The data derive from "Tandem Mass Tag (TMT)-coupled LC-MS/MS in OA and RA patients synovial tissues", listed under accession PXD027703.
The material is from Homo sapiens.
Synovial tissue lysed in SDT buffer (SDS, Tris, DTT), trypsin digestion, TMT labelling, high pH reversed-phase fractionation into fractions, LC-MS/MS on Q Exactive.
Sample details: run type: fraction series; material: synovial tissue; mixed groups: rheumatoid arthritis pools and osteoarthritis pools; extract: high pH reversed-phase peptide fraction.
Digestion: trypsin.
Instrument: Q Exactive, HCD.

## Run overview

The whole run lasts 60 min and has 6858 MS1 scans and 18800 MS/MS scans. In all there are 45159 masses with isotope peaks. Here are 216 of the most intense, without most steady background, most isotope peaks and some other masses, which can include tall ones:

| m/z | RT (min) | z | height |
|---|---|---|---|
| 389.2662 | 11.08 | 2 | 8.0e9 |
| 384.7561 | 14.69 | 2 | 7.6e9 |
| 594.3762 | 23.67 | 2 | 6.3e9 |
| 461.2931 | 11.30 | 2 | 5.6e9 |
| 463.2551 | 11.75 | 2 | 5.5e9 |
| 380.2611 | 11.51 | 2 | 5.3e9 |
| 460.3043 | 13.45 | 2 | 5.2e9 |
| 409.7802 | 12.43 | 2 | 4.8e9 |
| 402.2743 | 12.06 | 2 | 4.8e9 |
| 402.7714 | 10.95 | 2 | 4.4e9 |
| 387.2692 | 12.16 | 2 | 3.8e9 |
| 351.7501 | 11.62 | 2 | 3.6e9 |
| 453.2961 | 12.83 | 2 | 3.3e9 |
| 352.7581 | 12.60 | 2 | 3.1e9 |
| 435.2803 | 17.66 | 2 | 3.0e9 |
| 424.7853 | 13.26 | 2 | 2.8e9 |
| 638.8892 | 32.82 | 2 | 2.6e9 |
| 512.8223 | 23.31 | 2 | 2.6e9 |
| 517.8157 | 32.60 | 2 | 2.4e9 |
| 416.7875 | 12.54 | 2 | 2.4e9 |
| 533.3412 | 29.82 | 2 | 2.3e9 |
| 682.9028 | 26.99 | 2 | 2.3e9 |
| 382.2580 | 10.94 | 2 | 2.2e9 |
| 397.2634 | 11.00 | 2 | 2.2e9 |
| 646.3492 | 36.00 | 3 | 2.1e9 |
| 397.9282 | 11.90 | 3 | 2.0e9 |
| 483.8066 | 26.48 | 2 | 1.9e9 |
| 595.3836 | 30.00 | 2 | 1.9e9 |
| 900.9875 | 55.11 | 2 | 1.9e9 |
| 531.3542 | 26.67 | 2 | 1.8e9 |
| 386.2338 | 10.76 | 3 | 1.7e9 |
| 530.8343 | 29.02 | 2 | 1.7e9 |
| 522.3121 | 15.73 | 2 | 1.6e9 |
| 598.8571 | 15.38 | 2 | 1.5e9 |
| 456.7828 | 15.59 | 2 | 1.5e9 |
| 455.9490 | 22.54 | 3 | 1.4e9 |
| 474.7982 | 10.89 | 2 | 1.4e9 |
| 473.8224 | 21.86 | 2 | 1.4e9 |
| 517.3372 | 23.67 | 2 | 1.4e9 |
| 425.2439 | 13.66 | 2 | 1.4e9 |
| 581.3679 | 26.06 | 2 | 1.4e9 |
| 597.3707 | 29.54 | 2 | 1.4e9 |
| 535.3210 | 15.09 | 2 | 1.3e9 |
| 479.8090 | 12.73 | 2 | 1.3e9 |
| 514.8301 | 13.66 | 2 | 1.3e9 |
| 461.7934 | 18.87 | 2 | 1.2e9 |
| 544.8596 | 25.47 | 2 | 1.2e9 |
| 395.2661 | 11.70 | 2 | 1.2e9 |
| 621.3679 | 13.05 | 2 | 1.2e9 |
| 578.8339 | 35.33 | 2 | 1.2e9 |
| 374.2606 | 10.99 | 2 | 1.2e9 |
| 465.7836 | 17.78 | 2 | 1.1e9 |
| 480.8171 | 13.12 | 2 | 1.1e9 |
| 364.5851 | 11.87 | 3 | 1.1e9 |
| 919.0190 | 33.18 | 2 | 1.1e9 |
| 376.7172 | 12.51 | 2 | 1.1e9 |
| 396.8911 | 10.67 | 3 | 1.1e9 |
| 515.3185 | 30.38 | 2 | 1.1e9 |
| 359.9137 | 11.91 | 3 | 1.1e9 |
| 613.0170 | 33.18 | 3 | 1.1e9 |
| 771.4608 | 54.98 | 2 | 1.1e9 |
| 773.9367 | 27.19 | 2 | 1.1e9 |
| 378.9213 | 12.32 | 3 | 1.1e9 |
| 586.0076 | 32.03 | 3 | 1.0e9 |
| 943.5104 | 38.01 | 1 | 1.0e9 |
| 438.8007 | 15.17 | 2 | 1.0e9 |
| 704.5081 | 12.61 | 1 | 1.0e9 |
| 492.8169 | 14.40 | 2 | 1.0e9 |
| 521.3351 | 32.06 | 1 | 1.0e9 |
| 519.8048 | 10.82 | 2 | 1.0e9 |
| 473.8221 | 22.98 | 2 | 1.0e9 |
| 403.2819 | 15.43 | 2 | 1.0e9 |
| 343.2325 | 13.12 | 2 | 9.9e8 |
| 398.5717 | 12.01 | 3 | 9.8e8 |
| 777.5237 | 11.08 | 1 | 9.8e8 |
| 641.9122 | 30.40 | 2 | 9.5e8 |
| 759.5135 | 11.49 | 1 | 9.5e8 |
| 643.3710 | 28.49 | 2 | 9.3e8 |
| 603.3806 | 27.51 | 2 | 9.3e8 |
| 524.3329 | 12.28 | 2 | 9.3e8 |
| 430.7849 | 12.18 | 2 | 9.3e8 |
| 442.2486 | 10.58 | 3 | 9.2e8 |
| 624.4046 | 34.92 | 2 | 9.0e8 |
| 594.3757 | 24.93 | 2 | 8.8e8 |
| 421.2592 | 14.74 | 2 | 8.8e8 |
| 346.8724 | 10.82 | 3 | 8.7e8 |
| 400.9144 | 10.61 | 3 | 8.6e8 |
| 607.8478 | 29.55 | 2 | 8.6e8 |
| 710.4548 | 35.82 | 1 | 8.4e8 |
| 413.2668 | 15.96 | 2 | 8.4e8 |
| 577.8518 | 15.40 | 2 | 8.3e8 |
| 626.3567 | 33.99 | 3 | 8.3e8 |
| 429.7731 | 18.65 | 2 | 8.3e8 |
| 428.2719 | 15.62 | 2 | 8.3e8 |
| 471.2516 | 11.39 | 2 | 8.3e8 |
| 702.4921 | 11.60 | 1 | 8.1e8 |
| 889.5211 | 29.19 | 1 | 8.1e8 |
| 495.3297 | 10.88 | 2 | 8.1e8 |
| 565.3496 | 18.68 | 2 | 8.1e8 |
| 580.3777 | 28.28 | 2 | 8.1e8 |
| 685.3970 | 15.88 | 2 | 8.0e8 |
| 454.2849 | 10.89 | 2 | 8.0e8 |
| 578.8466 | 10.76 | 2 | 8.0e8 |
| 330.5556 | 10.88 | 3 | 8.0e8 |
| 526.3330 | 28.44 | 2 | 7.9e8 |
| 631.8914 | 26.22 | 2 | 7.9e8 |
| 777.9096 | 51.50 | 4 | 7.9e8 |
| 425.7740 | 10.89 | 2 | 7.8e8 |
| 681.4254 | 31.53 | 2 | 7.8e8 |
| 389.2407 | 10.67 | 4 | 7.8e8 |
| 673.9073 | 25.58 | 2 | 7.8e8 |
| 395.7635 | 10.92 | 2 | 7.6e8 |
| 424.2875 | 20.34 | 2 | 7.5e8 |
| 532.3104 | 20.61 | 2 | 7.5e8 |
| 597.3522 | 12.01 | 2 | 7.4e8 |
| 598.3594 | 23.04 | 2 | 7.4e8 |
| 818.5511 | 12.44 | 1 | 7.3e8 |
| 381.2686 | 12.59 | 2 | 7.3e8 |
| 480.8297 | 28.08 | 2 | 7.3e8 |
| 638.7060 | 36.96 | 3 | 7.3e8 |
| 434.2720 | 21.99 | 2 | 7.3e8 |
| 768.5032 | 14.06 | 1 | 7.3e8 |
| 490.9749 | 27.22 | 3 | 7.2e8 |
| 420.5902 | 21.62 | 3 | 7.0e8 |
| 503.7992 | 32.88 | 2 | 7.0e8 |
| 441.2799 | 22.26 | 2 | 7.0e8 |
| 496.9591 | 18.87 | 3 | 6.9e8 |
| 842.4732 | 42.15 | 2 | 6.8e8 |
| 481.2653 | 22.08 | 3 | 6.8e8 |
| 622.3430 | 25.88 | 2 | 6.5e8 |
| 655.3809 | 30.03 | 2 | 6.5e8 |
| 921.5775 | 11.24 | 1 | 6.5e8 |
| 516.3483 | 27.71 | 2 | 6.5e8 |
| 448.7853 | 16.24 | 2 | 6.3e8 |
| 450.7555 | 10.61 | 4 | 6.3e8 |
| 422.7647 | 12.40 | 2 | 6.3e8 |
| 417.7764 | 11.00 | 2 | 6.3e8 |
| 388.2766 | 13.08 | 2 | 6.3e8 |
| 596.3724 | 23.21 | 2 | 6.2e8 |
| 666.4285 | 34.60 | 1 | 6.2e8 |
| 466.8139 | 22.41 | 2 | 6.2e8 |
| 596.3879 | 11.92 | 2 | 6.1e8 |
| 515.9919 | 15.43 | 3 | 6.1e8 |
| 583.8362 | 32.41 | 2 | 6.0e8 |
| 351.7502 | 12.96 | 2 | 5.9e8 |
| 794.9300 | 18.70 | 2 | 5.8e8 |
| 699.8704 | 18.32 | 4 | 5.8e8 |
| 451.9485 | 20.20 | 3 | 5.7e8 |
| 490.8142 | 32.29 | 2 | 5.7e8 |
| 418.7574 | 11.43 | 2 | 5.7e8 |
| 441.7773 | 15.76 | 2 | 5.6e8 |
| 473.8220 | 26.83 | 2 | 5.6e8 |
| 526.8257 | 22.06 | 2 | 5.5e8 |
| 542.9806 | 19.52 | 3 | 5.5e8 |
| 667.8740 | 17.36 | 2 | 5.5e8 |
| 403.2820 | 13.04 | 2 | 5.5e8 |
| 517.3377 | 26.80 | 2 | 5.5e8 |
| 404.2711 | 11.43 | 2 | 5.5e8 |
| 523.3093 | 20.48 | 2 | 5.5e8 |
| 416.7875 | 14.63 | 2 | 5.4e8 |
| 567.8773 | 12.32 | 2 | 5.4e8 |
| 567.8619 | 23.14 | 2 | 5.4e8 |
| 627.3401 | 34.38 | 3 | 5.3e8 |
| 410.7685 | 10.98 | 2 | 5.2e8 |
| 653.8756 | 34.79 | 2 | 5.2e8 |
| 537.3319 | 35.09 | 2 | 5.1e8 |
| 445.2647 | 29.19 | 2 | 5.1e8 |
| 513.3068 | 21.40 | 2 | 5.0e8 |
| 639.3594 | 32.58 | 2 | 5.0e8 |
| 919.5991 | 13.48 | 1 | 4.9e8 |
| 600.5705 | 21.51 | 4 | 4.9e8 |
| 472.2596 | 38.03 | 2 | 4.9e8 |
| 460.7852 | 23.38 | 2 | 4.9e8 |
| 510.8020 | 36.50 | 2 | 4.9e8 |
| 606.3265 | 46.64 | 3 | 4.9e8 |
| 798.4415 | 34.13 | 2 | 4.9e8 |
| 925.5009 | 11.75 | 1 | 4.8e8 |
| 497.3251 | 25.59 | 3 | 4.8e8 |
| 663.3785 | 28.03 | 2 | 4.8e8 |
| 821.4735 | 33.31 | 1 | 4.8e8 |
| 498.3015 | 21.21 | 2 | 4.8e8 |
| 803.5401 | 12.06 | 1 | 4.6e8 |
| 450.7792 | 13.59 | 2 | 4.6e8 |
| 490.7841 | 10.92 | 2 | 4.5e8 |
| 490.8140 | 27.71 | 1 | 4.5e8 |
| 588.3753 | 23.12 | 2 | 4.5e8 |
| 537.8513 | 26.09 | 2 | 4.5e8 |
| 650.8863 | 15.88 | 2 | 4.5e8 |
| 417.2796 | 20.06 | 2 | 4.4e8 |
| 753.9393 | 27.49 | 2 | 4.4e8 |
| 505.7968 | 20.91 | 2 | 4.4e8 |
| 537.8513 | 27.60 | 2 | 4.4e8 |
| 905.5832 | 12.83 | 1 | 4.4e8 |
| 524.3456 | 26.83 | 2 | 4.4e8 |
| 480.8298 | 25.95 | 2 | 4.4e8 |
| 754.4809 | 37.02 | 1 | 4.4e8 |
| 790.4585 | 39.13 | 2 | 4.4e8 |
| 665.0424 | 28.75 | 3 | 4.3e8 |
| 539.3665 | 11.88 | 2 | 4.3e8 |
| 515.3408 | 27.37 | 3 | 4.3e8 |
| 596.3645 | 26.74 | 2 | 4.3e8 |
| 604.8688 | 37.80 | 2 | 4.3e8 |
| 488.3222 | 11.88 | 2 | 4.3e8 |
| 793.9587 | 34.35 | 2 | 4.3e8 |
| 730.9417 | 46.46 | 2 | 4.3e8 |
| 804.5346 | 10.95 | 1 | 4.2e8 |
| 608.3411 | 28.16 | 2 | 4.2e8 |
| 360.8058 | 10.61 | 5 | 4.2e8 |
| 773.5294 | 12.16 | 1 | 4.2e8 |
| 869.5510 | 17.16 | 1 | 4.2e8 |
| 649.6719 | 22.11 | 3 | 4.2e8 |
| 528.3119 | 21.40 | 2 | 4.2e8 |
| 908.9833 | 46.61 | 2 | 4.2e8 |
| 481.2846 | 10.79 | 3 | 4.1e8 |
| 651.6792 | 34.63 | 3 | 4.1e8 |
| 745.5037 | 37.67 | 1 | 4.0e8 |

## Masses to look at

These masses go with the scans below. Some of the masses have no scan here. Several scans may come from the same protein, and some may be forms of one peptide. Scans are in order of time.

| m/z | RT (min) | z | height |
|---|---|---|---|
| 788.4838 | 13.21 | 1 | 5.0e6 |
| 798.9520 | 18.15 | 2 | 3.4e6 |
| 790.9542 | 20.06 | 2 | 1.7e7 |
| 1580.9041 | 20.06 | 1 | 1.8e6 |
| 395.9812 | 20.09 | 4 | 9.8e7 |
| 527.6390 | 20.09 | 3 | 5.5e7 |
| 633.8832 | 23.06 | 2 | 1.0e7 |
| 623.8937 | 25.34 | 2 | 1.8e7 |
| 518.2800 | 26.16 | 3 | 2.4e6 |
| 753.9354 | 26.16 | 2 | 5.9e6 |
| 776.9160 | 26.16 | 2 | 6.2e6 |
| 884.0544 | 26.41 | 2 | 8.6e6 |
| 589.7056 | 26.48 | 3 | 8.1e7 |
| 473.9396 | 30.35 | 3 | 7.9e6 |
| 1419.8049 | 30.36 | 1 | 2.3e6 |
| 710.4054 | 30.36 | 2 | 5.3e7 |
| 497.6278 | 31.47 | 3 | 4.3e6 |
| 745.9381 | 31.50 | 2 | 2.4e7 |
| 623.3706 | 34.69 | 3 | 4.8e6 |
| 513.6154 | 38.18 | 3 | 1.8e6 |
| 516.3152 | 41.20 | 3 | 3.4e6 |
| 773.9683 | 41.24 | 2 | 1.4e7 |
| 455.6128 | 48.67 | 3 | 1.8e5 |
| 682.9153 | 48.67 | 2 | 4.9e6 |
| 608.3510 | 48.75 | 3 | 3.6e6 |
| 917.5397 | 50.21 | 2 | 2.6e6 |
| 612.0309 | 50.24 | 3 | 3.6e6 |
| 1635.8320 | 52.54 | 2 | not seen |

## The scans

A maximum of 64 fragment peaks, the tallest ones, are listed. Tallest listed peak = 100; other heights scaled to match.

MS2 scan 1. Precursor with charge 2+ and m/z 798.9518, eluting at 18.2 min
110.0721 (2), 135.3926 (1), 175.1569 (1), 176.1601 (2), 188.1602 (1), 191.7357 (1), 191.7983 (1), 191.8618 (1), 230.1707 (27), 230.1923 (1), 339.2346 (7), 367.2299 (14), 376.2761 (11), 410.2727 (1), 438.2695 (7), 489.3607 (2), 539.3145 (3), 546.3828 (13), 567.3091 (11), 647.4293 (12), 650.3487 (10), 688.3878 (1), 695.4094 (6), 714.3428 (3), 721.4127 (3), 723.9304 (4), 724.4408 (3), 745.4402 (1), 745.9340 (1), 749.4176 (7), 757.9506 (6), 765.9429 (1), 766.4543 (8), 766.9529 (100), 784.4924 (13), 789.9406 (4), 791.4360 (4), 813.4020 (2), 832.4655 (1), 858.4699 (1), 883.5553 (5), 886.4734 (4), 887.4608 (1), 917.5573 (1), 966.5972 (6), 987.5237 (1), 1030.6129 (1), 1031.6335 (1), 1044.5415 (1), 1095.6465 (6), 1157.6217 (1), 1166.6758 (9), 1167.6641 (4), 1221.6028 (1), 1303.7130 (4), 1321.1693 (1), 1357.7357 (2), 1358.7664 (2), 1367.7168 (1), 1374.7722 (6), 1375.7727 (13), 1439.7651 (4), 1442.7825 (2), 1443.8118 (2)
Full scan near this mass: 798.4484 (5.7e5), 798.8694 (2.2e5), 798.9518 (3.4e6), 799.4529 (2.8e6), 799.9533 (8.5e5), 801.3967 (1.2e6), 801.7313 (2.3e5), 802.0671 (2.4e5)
Peak assignments:
376.2761 y1 +K(+229.16)
489.3607 y2 +L
546.3828 y3 +G
647.4293 y4 +T
784.4924 y5 +H
883.5553 y6 +V
367.2299 b1 +(+229.16)-H
438.2695 b2 +A
567.3091 b3 +E
714.3428 b4 +M(+15.99)
966.5972 y7-64
1166.6758 y9-64
650.3487 b4-64
749.4176 b5-64
886.4734 b6-64
987.5237 b7-64
1044.5415 b8-64
1157.6217 b9-64
339.2346 a1
410.2727 a2
539.3145 a3
766.9529 precursor-64^2+
789.9406 precursor-18^2+
110.0721 imm H
230.1707 tag ion
Assignment: (+229.16)-HAEM(+15.99)VHTGLK(+229.16)
Confidence: 99%

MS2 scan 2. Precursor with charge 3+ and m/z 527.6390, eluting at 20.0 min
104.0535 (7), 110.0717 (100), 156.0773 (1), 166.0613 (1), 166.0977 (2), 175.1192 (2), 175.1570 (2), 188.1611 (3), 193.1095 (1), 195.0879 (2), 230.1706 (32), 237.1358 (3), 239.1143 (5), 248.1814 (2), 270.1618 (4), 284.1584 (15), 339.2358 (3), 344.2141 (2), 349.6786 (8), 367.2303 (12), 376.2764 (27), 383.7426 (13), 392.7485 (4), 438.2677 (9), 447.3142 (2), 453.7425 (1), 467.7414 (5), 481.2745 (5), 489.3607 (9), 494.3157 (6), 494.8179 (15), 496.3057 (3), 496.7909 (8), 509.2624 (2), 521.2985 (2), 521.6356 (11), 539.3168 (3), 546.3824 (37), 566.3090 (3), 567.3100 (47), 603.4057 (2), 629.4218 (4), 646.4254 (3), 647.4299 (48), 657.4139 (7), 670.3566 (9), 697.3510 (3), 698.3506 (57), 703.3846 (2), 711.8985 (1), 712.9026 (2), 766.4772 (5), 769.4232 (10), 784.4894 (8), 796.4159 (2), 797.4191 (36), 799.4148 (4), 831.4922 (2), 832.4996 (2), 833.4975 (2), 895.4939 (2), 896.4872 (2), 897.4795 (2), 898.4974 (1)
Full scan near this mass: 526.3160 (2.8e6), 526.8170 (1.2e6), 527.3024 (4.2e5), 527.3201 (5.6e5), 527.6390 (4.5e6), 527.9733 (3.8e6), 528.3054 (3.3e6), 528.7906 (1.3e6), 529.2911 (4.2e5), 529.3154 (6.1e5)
Compared with scan 1, this peptide measures about 15.99 Da lighter. Recurring here: scan 1's b1, b2, b3, y1, y2, y3, y4 and y5. Moved by the same mass: that scan's b4 to 698.3506.
Peak assignments:
376.2764 y1 +K(+229.16)
489.3607 y2 +L
546.3824 y3 +G
647.4299 y4 +T
784.4894 y5 +H
392.7485 y5^2+
367.2303 b1 +(+229.16)-H
438.2677 b2 +A
567.3100 b3 +E
284.1584 b3^2+
698.3506 b4 +M
349.6786 b4^2+
797.4191 b5 +V
467.7414 b6^2+ +H
629.4218 y4-18
766.4772 y5-18
383.7426 y5-18^2+
509.2624 b7-18^2+
339.2358 a1
539.3168 a3
670.3566 a4
769.4232 a5
521.6356 precursor-18^3+
237.1358 internal-VH
239.1143 internal-HT
104.0535 imm M
110.0717 imm H
230.1706 tag ion
Assignment: (+229.16)-HAEMVHTGLK(+229.16)
Confidence: 99%

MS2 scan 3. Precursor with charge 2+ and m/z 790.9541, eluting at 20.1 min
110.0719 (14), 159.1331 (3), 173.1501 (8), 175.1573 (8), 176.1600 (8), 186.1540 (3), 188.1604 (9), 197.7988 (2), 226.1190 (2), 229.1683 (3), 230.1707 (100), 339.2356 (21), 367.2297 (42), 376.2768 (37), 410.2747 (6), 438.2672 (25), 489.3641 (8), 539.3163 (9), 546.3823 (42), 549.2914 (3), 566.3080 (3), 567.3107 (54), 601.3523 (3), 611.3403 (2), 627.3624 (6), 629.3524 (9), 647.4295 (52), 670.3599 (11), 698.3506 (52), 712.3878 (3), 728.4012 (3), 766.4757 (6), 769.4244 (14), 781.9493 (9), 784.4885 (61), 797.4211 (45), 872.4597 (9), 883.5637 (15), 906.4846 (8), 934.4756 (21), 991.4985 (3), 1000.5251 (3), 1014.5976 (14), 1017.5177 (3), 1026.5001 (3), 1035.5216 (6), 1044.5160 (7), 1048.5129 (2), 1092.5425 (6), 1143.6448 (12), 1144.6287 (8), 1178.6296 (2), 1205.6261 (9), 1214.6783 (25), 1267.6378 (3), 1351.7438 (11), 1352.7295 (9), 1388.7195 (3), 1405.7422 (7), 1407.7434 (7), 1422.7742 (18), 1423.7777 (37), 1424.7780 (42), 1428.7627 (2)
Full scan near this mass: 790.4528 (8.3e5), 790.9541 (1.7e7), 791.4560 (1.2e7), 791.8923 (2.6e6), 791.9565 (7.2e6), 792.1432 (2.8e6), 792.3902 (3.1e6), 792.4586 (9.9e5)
The same neutral mass as scan 2, at another charge and at about the same time. Shared peaks include that scan's b3, b4, b5, y1, y2, y3, y4 and y5.
Peak assignments:
376.2768 y1 +K(+229.16)
489.3641 y2 +L
546.3823 y3 +G
647.4295 y4 +T
784.4885 y5 +H
883.5637 y6 +V
1014.5976 y7 +M
1143.6448 y8 +E
1214.6783 y9 +A
367.2297 b1 +(+229.16)-H
438.2672 b2 +A
567.3107 b3 +E
698.3506 b4 +M
797.4211 b5 +V
934.4756 b6 +H
1035.5216 b7 +T
1092.5425 b8 +G
1205.6261 b9 +L
766.4757 y5-18
1017.5177 b7-18
339.2356 a1
410.2747 a2
539.3163 a3
670.3599 a4
769.4244 a5
906.4846 a6
781.9493 precursor-18^2+
110.0719 imm H
230.1707 tag ion
Assignment: (+229.16)-HAEMVHTGLK(+229.16)
Confidence: 99%

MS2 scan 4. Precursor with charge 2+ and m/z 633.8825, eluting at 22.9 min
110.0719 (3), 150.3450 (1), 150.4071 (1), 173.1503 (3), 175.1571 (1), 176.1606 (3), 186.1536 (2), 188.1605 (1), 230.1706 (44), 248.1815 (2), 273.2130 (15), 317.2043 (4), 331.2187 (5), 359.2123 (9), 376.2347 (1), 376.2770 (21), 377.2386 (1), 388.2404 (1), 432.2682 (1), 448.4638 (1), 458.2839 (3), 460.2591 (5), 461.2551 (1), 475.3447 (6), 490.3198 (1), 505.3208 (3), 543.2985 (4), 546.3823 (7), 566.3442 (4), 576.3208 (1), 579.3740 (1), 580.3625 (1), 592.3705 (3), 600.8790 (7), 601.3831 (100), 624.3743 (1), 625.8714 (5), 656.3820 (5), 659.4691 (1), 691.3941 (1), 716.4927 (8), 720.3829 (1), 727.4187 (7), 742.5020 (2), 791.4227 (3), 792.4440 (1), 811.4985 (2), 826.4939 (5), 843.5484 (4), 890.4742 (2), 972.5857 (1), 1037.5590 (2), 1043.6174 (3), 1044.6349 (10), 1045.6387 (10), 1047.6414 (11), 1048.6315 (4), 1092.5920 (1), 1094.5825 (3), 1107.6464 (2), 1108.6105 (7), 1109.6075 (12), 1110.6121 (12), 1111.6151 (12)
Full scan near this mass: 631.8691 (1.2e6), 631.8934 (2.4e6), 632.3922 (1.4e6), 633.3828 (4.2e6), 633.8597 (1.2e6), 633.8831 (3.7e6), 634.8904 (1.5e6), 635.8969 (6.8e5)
Peak assignments:
376.2770 y1 +K(+229.16)
475.3447 y2 +V
546.3823 y3 +A
659.4691 y4 +L
359.2123 b1 +(+229.16)-E
460.2591 b2 +T
720.3829 b4 +M(+15.99)L
791.4227 b5 +A
890.4742 b6 +V
742.5020 y5-64
843.5484 y6-64
543.2985 b3-64
656.3820 b4-64
727.4187 b5-64
826.4939 b6-64
331.2187 a1
432.2682 a2
601.3831 precursor-64^2+
624.3743 precursor-18^2+
230.1706 tag ion
Assignment: (+229.16)-ETM(+15.99)LAVK(+229.16) via the M+1 peak
Confidence: 99%

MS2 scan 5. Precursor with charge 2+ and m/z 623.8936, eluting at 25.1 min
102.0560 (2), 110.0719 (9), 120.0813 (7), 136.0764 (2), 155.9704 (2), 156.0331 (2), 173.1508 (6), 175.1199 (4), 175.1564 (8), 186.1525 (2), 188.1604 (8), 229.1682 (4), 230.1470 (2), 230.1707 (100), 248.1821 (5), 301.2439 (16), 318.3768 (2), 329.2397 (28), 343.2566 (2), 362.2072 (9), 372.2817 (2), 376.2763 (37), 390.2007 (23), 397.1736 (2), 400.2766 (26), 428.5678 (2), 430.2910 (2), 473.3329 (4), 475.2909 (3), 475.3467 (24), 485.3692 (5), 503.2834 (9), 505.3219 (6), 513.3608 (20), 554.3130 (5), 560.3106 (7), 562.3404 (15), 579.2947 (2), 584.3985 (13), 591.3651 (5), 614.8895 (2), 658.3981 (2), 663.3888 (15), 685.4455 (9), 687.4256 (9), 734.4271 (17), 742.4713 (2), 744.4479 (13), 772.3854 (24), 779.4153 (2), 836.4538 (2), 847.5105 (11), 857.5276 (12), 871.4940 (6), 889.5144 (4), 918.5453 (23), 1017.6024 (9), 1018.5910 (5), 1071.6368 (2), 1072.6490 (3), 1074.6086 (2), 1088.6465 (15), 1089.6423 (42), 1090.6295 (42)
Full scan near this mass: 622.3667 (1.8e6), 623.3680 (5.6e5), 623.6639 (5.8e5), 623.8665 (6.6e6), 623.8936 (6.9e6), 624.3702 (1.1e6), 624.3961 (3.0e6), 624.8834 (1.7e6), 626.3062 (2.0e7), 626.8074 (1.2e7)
Peak assignments:
376.2763 y1 +K(+229.16)
505.3219 y2 +E
562.3404 y3 +G
663.3888 y4 +T
734.4271 y5 +A
847.5105 y6 +L
918.5453 y7 +A
329.2397 b1 +(+229.16)-V
400.2766 b2 +A
513.3608 b3 +L
584.3985 b4 +A
685.4455 b5 +T
742.4713 b6 +G
301.2439 a1
372.2817 a2
485.3692 a3
614.8895 precursor-18^2+
102.0560 imm E
230.1707 tag ion
Assignment: (+229.16)-VALATGEK(+229.16)
Confidence: 99%

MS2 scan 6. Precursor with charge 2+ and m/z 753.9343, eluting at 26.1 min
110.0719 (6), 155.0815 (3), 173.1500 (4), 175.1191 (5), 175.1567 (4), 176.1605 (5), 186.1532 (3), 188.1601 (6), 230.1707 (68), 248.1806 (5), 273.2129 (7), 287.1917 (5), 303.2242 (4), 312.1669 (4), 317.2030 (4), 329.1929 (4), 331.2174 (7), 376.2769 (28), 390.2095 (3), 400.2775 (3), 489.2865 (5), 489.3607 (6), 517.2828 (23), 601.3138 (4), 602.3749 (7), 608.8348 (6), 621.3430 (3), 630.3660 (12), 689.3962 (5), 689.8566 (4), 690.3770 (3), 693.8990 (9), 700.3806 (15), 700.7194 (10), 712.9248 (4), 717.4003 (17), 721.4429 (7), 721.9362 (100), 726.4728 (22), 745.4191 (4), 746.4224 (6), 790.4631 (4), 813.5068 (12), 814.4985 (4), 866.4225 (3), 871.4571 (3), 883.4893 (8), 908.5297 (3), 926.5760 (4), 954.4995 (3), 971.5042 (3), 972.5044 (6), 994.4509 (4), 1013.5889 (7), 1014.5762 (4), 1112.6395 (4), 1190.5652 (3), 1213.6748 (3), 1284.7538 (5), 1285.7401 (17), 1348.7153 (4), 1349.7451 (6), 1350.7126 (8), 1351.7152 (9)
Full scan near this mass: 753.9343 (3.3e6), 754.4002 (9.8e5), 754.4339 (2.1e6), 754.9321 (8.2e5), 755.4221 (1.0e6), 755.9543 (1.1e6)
Peak assignments:
376.2769 y1 +K(+229.16)
489.3607 y2 +I
790.4631 y5 +P(+15.99)GM
331.2174 b1 +(+229.16)-T
517.2828 b3 +GE
630.3660 b4 +I
717.4003 b5 +S
303.2242 a1
489.2865 a3
602.3749 a4
745.4191 precursor-17^2+
230.1707 tag ion
Assignment: (+229.16)-TGEISP(+15.99)GMIK(+229.16)
Confidence: 65%
Other candidates: (+229.16)-TGEISPGM(+15.99)IK(+229.16) 30%

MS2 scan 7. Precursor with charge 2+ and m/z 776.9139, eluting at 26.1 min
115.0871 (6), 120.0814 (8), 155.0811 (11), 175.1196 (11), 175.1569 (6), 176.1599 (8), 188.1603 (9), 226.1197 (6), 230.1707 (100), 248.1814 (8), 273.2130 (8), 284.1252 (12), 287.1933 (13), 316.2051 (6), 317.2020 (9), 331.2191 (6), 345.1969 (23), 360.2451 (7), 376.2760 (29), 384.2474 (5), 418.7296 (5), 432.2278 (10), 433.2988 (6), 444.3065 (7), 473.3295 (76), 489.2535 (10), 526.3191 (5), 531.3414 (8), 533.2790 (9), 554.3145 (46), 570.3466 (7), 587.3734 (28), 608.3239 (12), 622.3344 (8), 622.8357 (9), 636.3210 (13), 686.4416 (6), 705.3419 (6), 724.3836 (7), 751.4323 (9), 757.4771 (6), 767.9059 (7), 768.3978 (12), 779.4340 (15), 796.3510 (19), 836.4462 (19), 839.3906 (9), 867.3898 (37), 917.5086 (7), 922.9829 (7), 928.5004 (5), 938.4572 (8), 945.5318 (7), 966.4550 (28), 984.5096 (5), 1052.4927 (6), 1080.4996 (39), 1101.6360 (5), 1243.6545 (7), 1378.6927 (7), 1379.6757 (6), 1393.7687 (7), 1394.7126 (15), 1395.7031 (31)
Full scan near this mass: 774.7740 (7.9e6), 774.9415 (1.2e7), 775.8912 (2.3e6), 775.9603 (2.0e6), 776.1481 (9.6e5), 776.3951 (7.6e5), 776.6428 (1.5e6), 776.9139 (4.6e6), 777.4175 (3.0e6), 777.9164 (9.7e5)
Peak assignments:
376.2760 y1 +K(+229.16)
473.3295 y2 +P
587.3734 y3 +N
686.4416 y4 +V
757.4771 y5 +A
917.5086 y6 +C(+57.02)
345.1969 b1 +(+229.16)-D
432.2278 b2 +S
489.2535 b3 +G
636.3210 b4 +F
796.3510 b5 +C(+57.02)
867.3898 b6 +A
966.4550 b7 +V
1080.4996 b8 +N
570.3466 y3-17
317.2020 a1
608.3239 a4
839.3906 a6
938.4572 a7
767.9059 precursor-18^2+
768.3978 precursor-17^2+
120.0814 imm F
230.1707 tag ion
Assignment: (+229.16)-DSGFC(+57.02)AVNPK(+229.16)
Confidence: 99%

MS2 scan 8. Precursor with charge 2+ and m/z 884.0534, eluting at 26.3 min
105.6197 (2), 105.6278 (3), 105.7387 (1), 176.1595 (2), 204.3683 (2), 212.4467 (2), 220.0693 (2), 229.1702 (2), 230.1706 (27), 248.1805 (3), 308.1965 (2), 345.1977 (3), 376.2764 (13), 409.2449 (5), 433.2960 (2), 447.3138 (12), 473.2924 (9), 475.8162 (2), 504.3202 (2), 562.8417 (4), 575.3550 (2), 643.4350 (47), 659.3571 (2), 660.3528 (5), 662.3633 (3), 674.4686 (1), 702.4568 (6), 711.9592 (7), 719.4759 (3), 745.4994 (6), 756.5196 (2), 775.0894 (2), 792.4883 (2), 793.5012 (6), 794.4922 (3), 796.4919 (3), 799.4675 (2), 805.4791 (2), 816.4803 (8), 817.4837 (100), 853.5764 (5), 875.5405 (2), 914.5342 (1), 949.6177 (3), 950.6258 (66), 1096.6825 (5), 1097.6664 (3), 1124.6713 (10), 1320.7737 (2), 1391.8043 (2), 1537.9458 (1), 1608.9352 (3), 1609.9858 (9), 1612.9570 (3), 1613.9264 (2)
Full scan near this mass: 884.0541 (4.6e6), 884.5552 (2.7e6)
Peak assignments:
376.2764 y1 +K(+229.16)
447.3138 y2 +A
643.4350 y4 +PV
756.5196 y5 +I
853.5764 y6 +P
950.6258 y7 +P
475.8162 y7^2+
711.9592 y9^2+ +K(+229.16)D
345.1977 b1 +(+229.16)-D
702.4568 b2 +K(+229.16)
817.4837 b3 +D
914.5342 b4 +P
1124.6713 b6 +PI
562.8417 b6^2+
799.4675 b3-18
1096.6825 a6
875.5405 precursor-17^2+
308.1965 internal-PPI
473.2924 internal-K(+229.16)D
504.3202 internal-PPIPV
575.3550 internal-PPIPVA
230.1706 tag ion
Assignment: (+229.16)-DK(+229.16)DPPIPVAK(+229.16)
Confidence: 99%

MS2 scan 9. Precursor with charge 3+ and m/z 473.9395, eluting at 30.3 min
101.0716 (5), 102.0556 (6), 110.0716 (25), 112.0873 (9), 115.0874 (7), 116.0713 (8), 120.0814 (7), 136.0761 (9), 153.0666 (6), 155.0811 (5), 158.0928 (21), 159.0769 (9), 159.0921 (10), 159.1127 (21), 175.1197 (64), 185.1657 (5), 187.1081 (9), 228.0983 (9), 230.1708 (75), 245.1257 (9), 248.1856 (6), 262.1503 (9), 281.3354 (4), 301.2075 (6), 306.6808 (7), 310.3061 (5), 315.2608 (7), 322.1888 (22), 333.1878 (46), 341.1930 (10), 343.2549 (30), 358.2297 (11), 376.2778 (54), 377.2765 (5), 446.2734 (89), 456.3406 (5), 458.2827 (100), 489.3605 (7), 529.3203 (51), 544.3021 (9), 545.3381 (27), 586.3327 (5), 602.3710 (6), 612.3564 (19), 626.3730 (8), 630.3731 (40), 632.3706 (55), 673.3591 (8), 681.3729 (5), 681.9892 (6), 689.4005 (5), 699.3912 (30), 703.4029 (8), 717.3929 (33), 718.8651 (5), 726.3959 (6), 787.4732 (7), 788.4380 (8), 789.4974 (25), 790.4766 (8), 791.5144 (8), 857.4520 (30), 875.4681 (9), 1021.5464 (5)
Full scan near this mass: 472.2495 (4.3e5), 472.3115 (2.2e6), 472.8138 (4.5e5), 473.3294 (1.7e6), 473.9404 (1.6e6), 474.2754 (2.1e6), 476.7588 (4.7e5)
Peak assignments:
175.1197 y1 +R
262.1503 y2 +S
333.1878 y3 +A
446.2734 y4 +L
545.3381 y5 +V
632.3706 y6 +S
703.4029 y7 +A
343.2549 b1 +(+229.16)-I
458.2827 b2 +D
529.3203 b3 +A
630.3731 b4 +T
717.3929 b5 +S
788.4380 b6 +A
875.4681 b7 +S
158.0928 y1-17
245.1257 y2-17
612.3564 b4-18
699.3912 b5-18
857.4520 b7-18
315.2608 a1
602.3710 a4
689.4005 a5
159.0769 internal-SA
159.1127 internal-SV-28
187.1081 internal-SV
112.0873 imm R-17
230.1708 tag ion
Assignment: (+229.16)-IDATSASVLASR
Confidence: 99%

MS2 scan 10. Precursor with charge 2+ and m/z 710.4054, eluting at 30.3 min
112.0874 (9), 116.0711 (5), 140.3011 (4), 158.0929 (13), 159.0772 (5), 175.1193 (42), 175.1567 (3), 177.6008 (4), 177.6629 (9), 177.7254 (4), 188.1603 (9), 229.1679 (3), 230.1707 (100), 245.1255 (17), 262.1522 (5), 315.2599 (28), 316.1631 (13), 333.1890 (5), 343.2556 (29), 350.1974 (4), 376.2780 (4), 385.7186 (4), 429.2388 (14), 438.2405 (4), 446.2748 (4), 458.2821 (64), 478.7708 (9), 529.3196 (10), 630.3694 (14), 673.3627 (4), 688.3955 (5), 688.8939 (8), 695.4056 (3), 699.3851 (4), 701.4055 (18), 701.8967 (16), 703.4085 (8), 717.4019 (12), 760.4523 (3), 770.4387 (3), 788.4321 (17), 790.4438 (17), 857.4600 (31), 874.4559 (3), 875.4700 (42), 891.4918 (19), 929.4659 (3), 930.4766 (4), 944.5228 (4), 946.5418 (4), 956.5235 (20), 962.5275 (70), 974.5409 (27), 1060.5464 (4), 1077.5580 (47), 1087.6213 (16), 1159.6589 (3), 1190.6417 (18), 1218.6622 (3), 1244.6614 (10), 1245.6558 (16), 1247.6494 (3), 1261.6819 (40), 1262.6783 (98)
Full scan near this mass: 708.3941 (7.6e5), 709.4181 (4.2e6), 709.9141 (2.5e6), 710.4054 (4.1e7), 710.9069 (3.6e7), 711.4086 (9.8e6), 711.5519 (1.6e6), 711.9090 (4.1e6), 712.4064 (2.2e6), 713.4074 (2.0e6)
The same neutral mass as scan 9, at another charge and at about the same time. Recurring here: scan 9's b5, b6, b7, y1, y2, y3, y4 and y7.
Peak assignments:
175.1193 y1 +R
262.1522 y2 +S
333.1890 y3 +A
446.2748 y4 +L
703.4085 y7 +ASV
790.4438 y8 +S
891.4918 y9 +T
962.5275 y10 +A
1077.5580 y11 +D
343.2556 b1 +(+229.16)-I
458.2821 b2 +D
529.3196 b3 +A
630.3694 b4 +T
717.4019 b5 +S
788.4321 b6 +A
875.4700 b7 +S
974.5409 b8 +V
1087.6213 b9 +L
158.0929 y1-17
245.1255 y2-17
316.1631 y3-17
944.5228 y10-18
699.3851 b5-18
857.4600 b7-18
956.5235 b8-18
315.2599 a1
946.5418 a8
701.4055 precursor-18^2+
701.8967 precursor-17^2+
159.0772 internal-SA
112.0874 imm R-17
230.1707 tag ion
Assignment: (+229.16)-IDATSASVLASR
Confidence: 99%

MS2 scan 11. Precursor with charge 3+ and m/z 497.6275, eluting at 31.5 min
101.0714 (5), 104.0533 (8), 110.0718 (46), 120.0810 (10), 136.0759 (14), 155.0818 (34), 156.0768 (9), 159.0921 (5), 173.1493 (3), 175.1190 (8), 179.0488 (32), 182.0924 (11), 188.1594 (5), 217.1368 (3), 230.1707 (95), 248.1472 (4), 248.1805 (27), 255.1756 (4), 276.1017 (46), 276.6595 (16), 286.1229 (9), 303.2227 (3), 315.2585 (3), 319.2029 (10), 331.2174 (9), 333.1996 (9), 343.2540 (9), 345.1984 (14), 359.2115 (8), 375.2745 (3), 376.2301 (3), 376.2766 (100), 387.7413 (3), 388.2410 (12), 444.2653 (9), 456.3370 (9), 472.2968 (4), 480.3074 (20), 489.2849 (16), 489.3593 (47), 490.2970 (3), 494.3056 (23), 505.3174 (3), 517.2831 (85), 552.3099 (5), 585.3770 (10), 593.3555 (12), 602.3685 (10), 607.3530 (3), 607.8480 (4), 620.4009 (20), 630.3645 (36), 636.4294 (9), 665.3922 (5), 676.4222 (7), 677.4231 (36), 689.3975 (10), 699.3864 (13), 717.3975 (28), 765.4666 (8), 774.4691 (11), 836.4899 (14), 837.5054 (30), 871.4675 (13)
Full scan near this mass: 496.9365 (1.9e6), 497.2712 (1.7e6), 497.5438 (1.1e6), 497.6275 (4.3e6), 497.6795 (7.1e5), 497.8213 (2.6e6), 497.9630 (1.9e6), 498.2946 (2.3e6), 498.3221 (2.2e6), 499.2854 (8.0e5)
Peak assignments:
376.2766 y1 +K(+229.16)
489.3593 y2 +I
620.4009 y3 +M
677.4231 y4 +G
774.4691 y5 +P
387.7413 y5^2+
552.3099 y8^2+ +EIS
331.2174 b1 +(+229.16)-T
388.2410 b2 +G
517.2831 b3 +E
630.3645 b4 +I
717.3975 b5 +S
871.4675 b7 +PG
699.3864 b5-18
303.2227 a1
489.2849 a3
602.3685 a4
689.3975 a5
155.0818 internal-PG
286.1229 internal-PGM
104.0533 imm M
230.1707 tag ion
Assignment: (+229.16)-TGEISPGMIK(+229.16)
Confidence: 99%

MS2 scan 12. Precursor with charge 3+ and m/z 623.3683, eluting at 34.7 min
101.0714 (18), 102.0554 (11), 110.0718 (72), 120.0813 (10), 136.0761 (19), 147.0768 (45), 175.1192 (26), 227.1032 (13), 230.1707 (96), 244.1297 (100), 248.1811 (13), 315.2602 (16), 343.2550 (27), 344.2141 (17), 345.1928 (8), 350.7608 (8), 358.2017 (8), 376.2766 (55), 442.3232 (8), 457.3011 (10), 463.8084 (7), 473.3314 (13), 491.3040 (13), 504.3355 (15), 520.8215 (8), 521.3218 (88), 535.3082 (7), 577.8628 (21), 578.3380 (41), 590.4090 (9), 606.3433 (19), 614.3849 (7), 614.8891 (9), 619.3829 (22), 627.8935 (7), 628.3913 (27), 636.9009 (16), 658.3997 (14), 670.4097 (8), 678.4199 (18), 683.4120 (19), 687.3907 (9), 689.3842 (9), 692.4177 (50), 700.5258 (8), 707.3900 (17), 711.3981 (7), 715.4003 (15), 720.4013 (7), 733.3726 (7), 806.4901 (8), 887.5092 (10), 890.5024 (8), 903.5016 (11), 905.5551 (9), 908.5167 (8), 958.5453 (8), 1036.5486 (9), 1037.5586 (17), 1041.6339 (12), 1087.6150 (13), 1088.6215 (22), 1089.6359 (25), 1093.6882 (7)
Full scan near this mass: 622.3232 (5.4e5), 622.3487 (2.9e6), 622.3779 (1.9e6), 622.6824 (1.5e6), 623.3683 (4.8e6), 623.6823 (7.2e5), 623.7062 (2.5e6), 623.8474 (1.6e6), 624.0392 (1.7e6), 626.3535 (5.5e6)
Peak assignments:
147.0768 y1 +Q
244.1297 y2 +P
343.2550 b1 +(+229.16)-L
350.7608 b2^2+ +K(+229.16)
463.8084 b4^2+ +PE
1041.6339 b5 +D
521.3218 b5^2+
577.8628 b6^2+ +I
628.3913 b7^2+ +T
692.4177 b8^2+ +Q
227.1032 y2-17
619.3829 b7-18^2+
683.4120 b8-18^2+
315.2602 a1
101.0714 imm Q
102.0554 imm E
230.1707 tag ion
Assignment: (+229.16)-LK(+229.16)PEDITQIQPQ
Confidence: 99%

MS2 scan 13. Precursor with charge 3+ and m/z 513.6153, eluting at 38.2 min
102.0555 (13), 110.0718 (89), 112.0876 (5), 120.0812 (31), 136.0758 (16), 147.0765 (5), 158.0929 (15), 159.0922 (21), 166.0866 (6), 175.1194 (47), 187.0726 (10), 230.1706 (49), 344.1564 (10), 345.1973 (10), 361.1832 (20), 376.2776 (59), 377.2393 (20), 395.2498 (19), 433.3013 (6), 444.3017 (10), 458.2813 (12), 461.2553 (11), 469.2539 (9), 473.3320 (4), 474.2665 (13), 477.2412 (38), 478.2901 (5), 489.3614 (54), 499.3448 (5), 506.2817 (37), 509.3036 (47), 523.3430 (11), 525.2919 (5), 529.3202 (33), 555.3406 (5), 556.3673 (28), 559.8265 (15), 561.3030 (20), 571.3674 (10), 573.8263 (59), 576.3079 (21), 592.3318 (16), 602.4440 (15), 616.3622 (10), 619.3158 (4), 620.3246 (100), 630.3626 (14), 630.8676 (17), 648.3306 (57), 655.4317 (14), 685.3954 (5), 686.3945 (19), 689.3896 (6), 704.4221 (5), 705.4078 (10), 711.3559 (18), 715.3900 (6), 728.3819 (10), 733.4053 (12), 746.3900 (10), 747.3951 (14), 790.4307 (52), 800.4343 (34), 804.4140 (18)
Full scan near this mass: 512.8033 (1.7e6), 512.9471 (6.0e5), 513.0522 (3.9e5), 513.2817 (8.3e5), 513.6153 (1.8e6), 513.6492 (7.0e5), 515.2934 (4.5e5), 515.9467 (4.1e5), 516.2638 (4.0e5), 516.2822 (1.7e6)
Peak assignments:
175.1194 y1 +R
361.1832 y3 +GE
474.2665 y4 +L
561.3030 y5 +S
648.3306 y6 +S
747.3951 y7 +V
804.4140 y8 +G
377.2393 b1 +(+229.16)-F
506.2817 b2 +E
620.3246 b3 +N
733.4053 b4 +L
790.4307 b5 +G
158.0929 y1-17
344.1564 y3-17
715.3900 b4-18
478.2901 a2
592.3318 a3
102.0555 imm E
112.0876 imm R-17
120.0812 imm F
230.1706 tag ion
Assignment: (+229.16)-FENLGVSSLGER via the M+2 peak
Confidence: 99%

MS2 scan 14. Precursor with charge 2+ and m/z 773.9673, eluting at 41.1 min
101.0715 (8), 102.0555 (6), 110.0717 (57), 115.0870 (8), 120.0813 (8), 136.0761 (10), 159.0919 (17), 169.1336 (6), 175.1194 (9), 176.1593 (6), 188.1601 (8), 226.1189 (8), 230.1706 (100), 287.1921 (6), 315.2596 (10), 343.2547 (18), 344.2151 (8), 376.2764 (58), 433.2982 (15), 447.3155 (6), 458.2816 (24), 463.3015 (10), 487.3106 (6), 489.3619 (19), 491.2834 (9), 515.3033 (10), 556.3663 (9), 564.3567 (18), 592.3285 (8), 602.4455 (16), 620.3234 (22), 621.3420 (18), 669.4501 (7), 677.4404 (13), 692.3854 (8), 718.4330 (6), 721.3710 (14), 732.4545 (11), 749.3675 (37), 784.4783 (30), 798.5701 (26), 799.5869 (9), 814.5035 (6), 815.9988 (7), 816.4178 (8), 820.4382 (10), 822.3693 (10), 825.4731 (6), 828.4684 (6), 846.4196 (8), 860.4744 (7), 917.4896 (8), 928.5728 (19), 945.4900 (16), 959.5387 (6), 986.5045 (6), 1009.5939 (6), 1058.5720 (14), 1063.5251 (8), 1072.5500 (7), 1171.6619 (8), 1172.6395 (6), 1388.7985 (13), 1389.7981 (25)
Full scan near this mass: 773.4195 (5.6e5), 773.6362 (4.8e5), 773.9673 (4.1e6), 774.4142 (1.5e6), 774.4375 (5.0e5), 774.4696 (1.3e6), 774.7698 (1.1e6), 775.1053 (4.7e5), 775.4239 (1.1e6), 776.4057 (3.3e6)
Peak assignments:
376.2764 y1 +K(+229.16)
489.3619 y2 +L
602.4455 y3 +L
798.5701 y5 +PV
287.1921 b1 +(+229.16)-G
344.2151 b2 +G
491.2834 b3 +F
620.3234 b4 +E
749.3675 b5 +E
846.4196 b6 +P
945.4900 b7 +V
1058.5720 b8 +L
1171.6619 b9 +L
592.3285 a4
721.3710 a5
917.4896 a7
102.0555 imm E
120.0813 imm F
230.1706 tag ion
Assignment: (+229.16)-GGFEEPVLLK(+229.16)
Confidence: 99%

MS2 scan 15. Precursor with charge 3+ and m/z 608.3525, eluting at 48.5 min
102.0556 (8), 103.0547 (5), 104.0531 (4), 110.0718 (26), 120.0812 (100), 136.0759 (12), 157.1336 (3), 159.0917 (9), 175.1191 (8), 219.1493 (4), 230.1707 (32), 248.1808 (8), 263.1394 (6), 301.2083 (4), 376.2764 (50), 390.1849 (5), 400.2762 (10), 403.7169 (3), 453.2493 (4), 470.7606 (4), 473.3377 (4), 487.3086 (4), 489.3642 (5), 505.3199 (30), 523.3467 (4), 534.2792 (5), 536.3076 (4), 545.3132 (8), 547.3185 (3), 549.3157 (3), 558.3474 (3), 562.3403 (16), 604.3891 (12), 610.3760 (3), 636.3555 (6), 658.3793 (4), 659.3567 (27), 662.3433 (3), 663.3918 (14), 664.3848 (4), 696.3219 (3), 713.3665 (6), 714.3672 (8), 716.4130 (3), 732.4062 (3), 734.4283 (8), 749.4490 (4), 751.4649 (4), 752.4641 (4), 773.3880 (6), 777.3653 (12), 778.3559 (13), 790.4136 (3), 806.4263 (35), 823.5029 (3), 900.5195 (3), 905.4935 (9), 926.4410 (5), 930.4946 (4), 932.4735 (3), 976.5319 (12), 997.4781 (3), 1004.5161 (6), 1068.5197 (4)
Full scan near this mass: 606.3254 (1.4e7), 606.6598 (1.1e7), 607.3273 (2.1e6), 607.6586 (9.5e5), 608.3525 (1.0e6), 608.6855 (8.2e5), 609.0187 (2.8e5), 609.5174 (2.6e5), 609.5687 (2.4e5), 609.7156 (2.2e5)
Compared with scan 5, the neutral mass is about 576.26 Da heavier. Shared peaks include that scan's y1, y2, y3, y4 and y5. Shifted by that mass: that scan's b1 to 905.4935 (b6 here), b2 to 976.5319 (b7 here).
Peak assignments:
376.2764 y1 +K(+229.16)
505.3199 y2 +E
562.3403 y3 +G
663.3918 y4 +T
734.4283 y5 +A
545.3132 b3 +(+229.16)-TVD
659.3567 b4 +N
806.4263 b5 +F
905.4935 b6 +V
976.5319 b7 +A
487.3086 y2-18
716.4130 y5-18
102.0556 imm E
120.0812 imm F
230.1707 tag ion
Assignment: (+229.16)-TVDNFVALATGEK(+229.16)
Confidence: 99%

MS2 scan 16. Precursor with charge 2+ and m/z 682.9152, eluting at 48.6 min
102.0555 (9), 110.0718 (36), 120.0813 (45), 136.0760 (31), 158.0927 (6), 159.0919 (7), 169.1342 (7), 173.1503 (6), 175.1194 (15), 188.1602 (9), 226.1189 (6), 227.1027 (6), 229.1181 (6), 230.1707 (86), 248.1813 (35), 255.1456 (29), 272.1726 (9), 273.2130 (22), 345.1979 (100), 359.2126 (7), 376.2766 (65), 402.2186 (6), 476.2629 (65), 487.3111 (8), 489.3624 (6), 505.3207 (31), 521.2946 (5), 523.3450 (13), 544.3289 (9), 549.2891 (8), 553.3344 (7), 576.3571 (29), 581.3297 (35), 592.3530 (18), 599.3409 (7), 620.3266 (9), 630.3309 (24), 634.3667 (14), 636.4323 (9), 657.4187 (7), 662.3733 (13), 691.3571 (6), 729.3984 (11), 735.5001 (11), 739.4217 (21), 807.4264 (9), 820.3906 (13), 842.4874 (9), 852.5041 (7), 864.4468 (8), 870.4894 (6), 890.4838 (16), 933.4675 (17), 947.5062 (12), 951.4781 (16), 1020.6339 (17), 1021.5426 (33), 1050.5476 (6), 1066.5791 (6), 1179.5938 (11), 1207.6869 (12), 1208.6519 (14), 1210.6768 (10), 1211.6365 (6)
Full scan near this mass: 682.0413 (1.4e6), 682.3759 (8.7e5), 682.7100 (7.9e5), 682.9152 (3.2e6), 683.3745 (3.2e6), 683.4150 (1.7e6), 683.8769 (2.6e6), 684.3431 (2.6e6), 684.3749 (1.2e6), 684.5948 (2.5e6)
Peak assignments:
376.2766 y1 +K(+229.16)
523.3450 y2 +F
636.4323 y3 +L
735.5001 y4 +V
1020.6339 y7 +GLD
345.1979 b1 +(+229.16)-N(+0.98)
402.2186 b2 +G
630.3309 b4 +LD
729.3984 b5 +V
842.4874 b6 +L
487.3111 a3
120.0813 imm F
230.1707 tag ion
Assignment: (+229.16)-N(+0.98)GLDVLFK(+229.16)
Confidence: 99%

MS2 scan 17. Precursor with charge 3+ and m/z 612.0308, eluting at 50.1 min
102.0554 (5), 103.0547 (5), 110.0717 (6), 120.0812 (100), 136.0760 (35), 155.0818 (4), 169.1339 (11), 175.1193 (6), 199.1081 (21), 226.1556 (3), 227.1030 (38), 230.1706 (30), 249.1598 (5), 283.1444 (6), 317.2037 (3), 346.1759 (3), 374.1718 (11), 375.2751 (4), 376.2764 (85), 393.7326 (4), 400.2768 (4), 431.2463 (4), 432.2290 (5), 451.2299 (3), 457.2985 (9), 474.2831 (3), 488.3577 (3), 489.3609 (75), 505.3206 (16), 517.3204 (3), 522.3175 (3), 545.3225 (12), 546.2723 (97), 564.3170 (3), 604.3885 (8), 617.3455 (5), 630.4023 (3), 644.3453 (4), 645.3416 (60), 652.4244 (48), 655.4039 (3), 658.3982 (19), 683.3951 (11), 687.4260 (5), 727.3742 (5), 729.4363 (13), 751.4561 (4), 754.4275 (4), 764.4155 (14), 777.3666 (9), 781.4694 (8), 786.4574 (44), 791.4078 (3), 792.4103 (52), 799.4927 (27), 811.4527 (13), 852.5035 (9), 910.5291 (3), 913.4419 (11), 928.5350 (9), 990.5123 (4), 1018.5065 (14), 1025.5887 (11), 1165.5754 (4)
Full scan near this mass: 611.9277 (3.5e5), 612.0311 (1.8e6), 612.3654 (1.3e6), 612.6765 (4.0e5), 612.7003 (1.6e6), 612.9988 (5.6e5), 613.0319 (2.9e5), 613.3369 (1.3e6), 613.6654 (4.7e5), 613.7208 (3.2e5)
Peak assignments:
376.2764 y1 +K(+229.16)
489.3609 y2 +L
652.4244 y3 +Y
781.4694 y4 +E
852.5035 y5 +A
432.2290 b2 +(+229.16)-DS
658.3982 b4 +LL
729.4363 b5 +A
786.4574 b6 +G
317.2037 a1
517.3204 a3
630.4023 a4
102.0554 imm E
136.0760 imm Y
230.1706 tag ion
Assignment: (+229.16)-DSLLAGPVAEYLK(+229.16)
Confidence: 99%

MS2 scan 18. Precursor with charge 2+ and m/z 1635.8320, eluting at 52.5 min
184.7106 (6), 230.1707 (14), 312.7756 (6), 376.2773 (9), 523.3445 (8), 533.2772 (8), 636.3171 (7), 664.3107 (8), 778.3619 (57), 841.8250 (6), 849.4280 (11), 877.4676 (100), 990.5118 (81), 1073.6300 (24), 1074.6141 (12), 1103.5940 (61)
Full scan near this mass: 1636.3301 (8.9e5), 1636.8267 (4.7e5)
Peak assignments:
376.2773 y1 +K(+229.16)
523.3445 y2 +F
1073.6300 y7
533.2772 b3 +(+229.16)-SSE
664.3107 b4 +M
778.3619 b5 +N
990.5118 b7 +VL
1103.5940 b8 +I
230.1707 tag ion
Assignment: (+229.16)-SSEMNVLIPTEGGDFNEFPVPEQFK(+229.16) via the M+1 peak
Confidence: 90%

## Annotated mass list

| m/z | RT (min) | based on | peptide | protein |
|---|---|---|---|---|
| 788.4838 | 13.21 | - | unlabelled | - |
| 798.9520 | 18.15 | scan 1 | (+229.16)-HAEM(+15.99)VHTGLK(+229.16) | CAP1 |
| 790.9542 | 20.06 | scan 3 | (+229.16)-HAEMVHTGLK(+229.16) | CAP1 |
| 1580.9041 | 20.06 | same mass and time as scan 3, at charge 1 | (+229.16)-HAEMVHTGLK(+229.16) | CAP1 |
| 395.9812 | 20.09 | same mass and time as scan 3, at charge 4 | (+229.16)-HAEMVHTGLK(+229.16) | CAP1 |
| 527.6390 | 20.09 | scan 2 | (+229.16)-HAEMVHTGLK(+229.16) | CAP1 |
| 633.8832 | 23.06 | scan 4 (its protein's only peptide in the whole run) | (+229.16)-ETM(+15.99)LAVK(+229.16) via the M+1 peak | CPA3 (or a close relative) (rests on one peptide) |
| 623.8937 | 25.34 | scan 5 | (+229.16)-VALATGEK(+229.16) | PPIB (or a close relative) |
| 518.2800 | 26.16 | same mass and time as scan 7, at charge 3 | (+229.16)-DSGFC(+57.02)AVNPK(+229.16) | CORO1A |
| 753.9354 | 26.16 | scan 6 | (+229.16)-TGEISP(+15.99)GMIK(+229.16) (site uncertain) | TPI1 |
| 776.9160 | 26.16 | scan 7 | (+229.16)-DSGFC(+57.02)AVNPK(+229.16) | CORO1A |
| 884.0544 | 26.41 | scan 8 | (+229.16)-DK(+229.16)DPPIPVAK(+229.16) | PDIA4 |
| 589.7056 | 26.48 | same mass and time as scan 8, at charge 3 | (+229.16)-DK(+229.16)DPPIPVAK(+229.16) | PDIA4 |
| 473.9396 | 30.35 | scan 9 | (+229.16)-IDATSASVLASR | PDIA4 |
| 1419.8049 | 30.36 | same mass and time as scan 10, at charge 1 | (+229.16)-IDATSASVLASR | PDIA4 |
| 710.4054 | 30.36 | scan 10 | (+229.16)-IDATSASVLASR | PDIA4 |
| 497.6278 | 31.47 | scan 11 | (+229.16)-TGEISPGMIK(+229.16) | TPI1 |
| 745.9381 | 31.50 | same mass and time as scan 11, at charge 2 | (+229.16)-TGEISPGMIK(+229.16) | TPI1 |
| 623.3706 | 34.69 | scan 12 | (+229.16)-LK(+229.16)PEDITQIQPQ | ITGB1 |
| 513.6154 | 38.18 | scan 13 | (+229.16)-FENLGVSSLGER via the M+2 peak | SAMHD1 |
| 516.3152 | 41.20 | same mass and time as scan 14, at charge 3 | (+229.16)-GGFEEPVLLK(+229.16) | SAMHD1 |
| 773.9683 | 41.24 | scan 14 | (+229.16)-GGFEEPVLLK(+229.16) | SAMHD1 |
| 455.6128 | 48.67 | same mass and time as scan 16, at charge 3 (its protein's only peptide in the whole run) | (+229.16)-N(+0.98)GLDVLFK(+229.16) | SLC25A11 (rests on one peptide) |
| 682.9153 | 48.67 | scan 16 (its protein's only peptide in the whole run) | (+229.16)-N(+0.98)GLDVLFK(+229.16) | SLC25A11 (rests on one peptide) |
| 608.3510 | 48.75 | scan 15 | (+229.16)-TVDNFVALATGEK(+229.16) | PPIB |
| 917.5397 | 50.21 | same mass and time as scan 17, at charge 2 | (+229.16)-DSLLAGPVAEYLK(+229.16) | CAP1 |
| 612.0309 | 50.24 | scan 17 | (+229.16)-DSLLAGPVAEYLK(+229.16) | CAP1 |
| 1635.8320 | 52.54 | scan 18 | (+229.16)-SSEMNVLIPTEGGDFNEFPVPEQFK(+229.16) via the M+1 peak | CAP1 |

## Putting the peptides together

- Scans 1, 2, 3, 17 and 18: 3 peptides of Adenylyl cyclase-associated protein 1 (CAP1, Q01518). These scans cover residues 48-60, 72-81 and 434-458 of its 475 residues.
- Scans 5 and 15: 2 peptides of Peptidyl-prolyl cis-trans isomerase B (PPIB, P23284). These scans cover residues 72-84 of its 216 residues. 1 of the peptides could also come from a close relative.
- Scans 8, 9 and 10: 2 peptides of Protein disulfide-isomerase A4 (PDIA4, P13667). These scans cover residues 110-131 of its 645 residues.
- Scans 13 and 14: 2 peptides of Deoxynucleoside triphosphate triphosphohydrolase SAMHD1 (SAMHD1, Q9Y3Z3). These scans cover residues 57-66 and 86-97 of its 626 residues.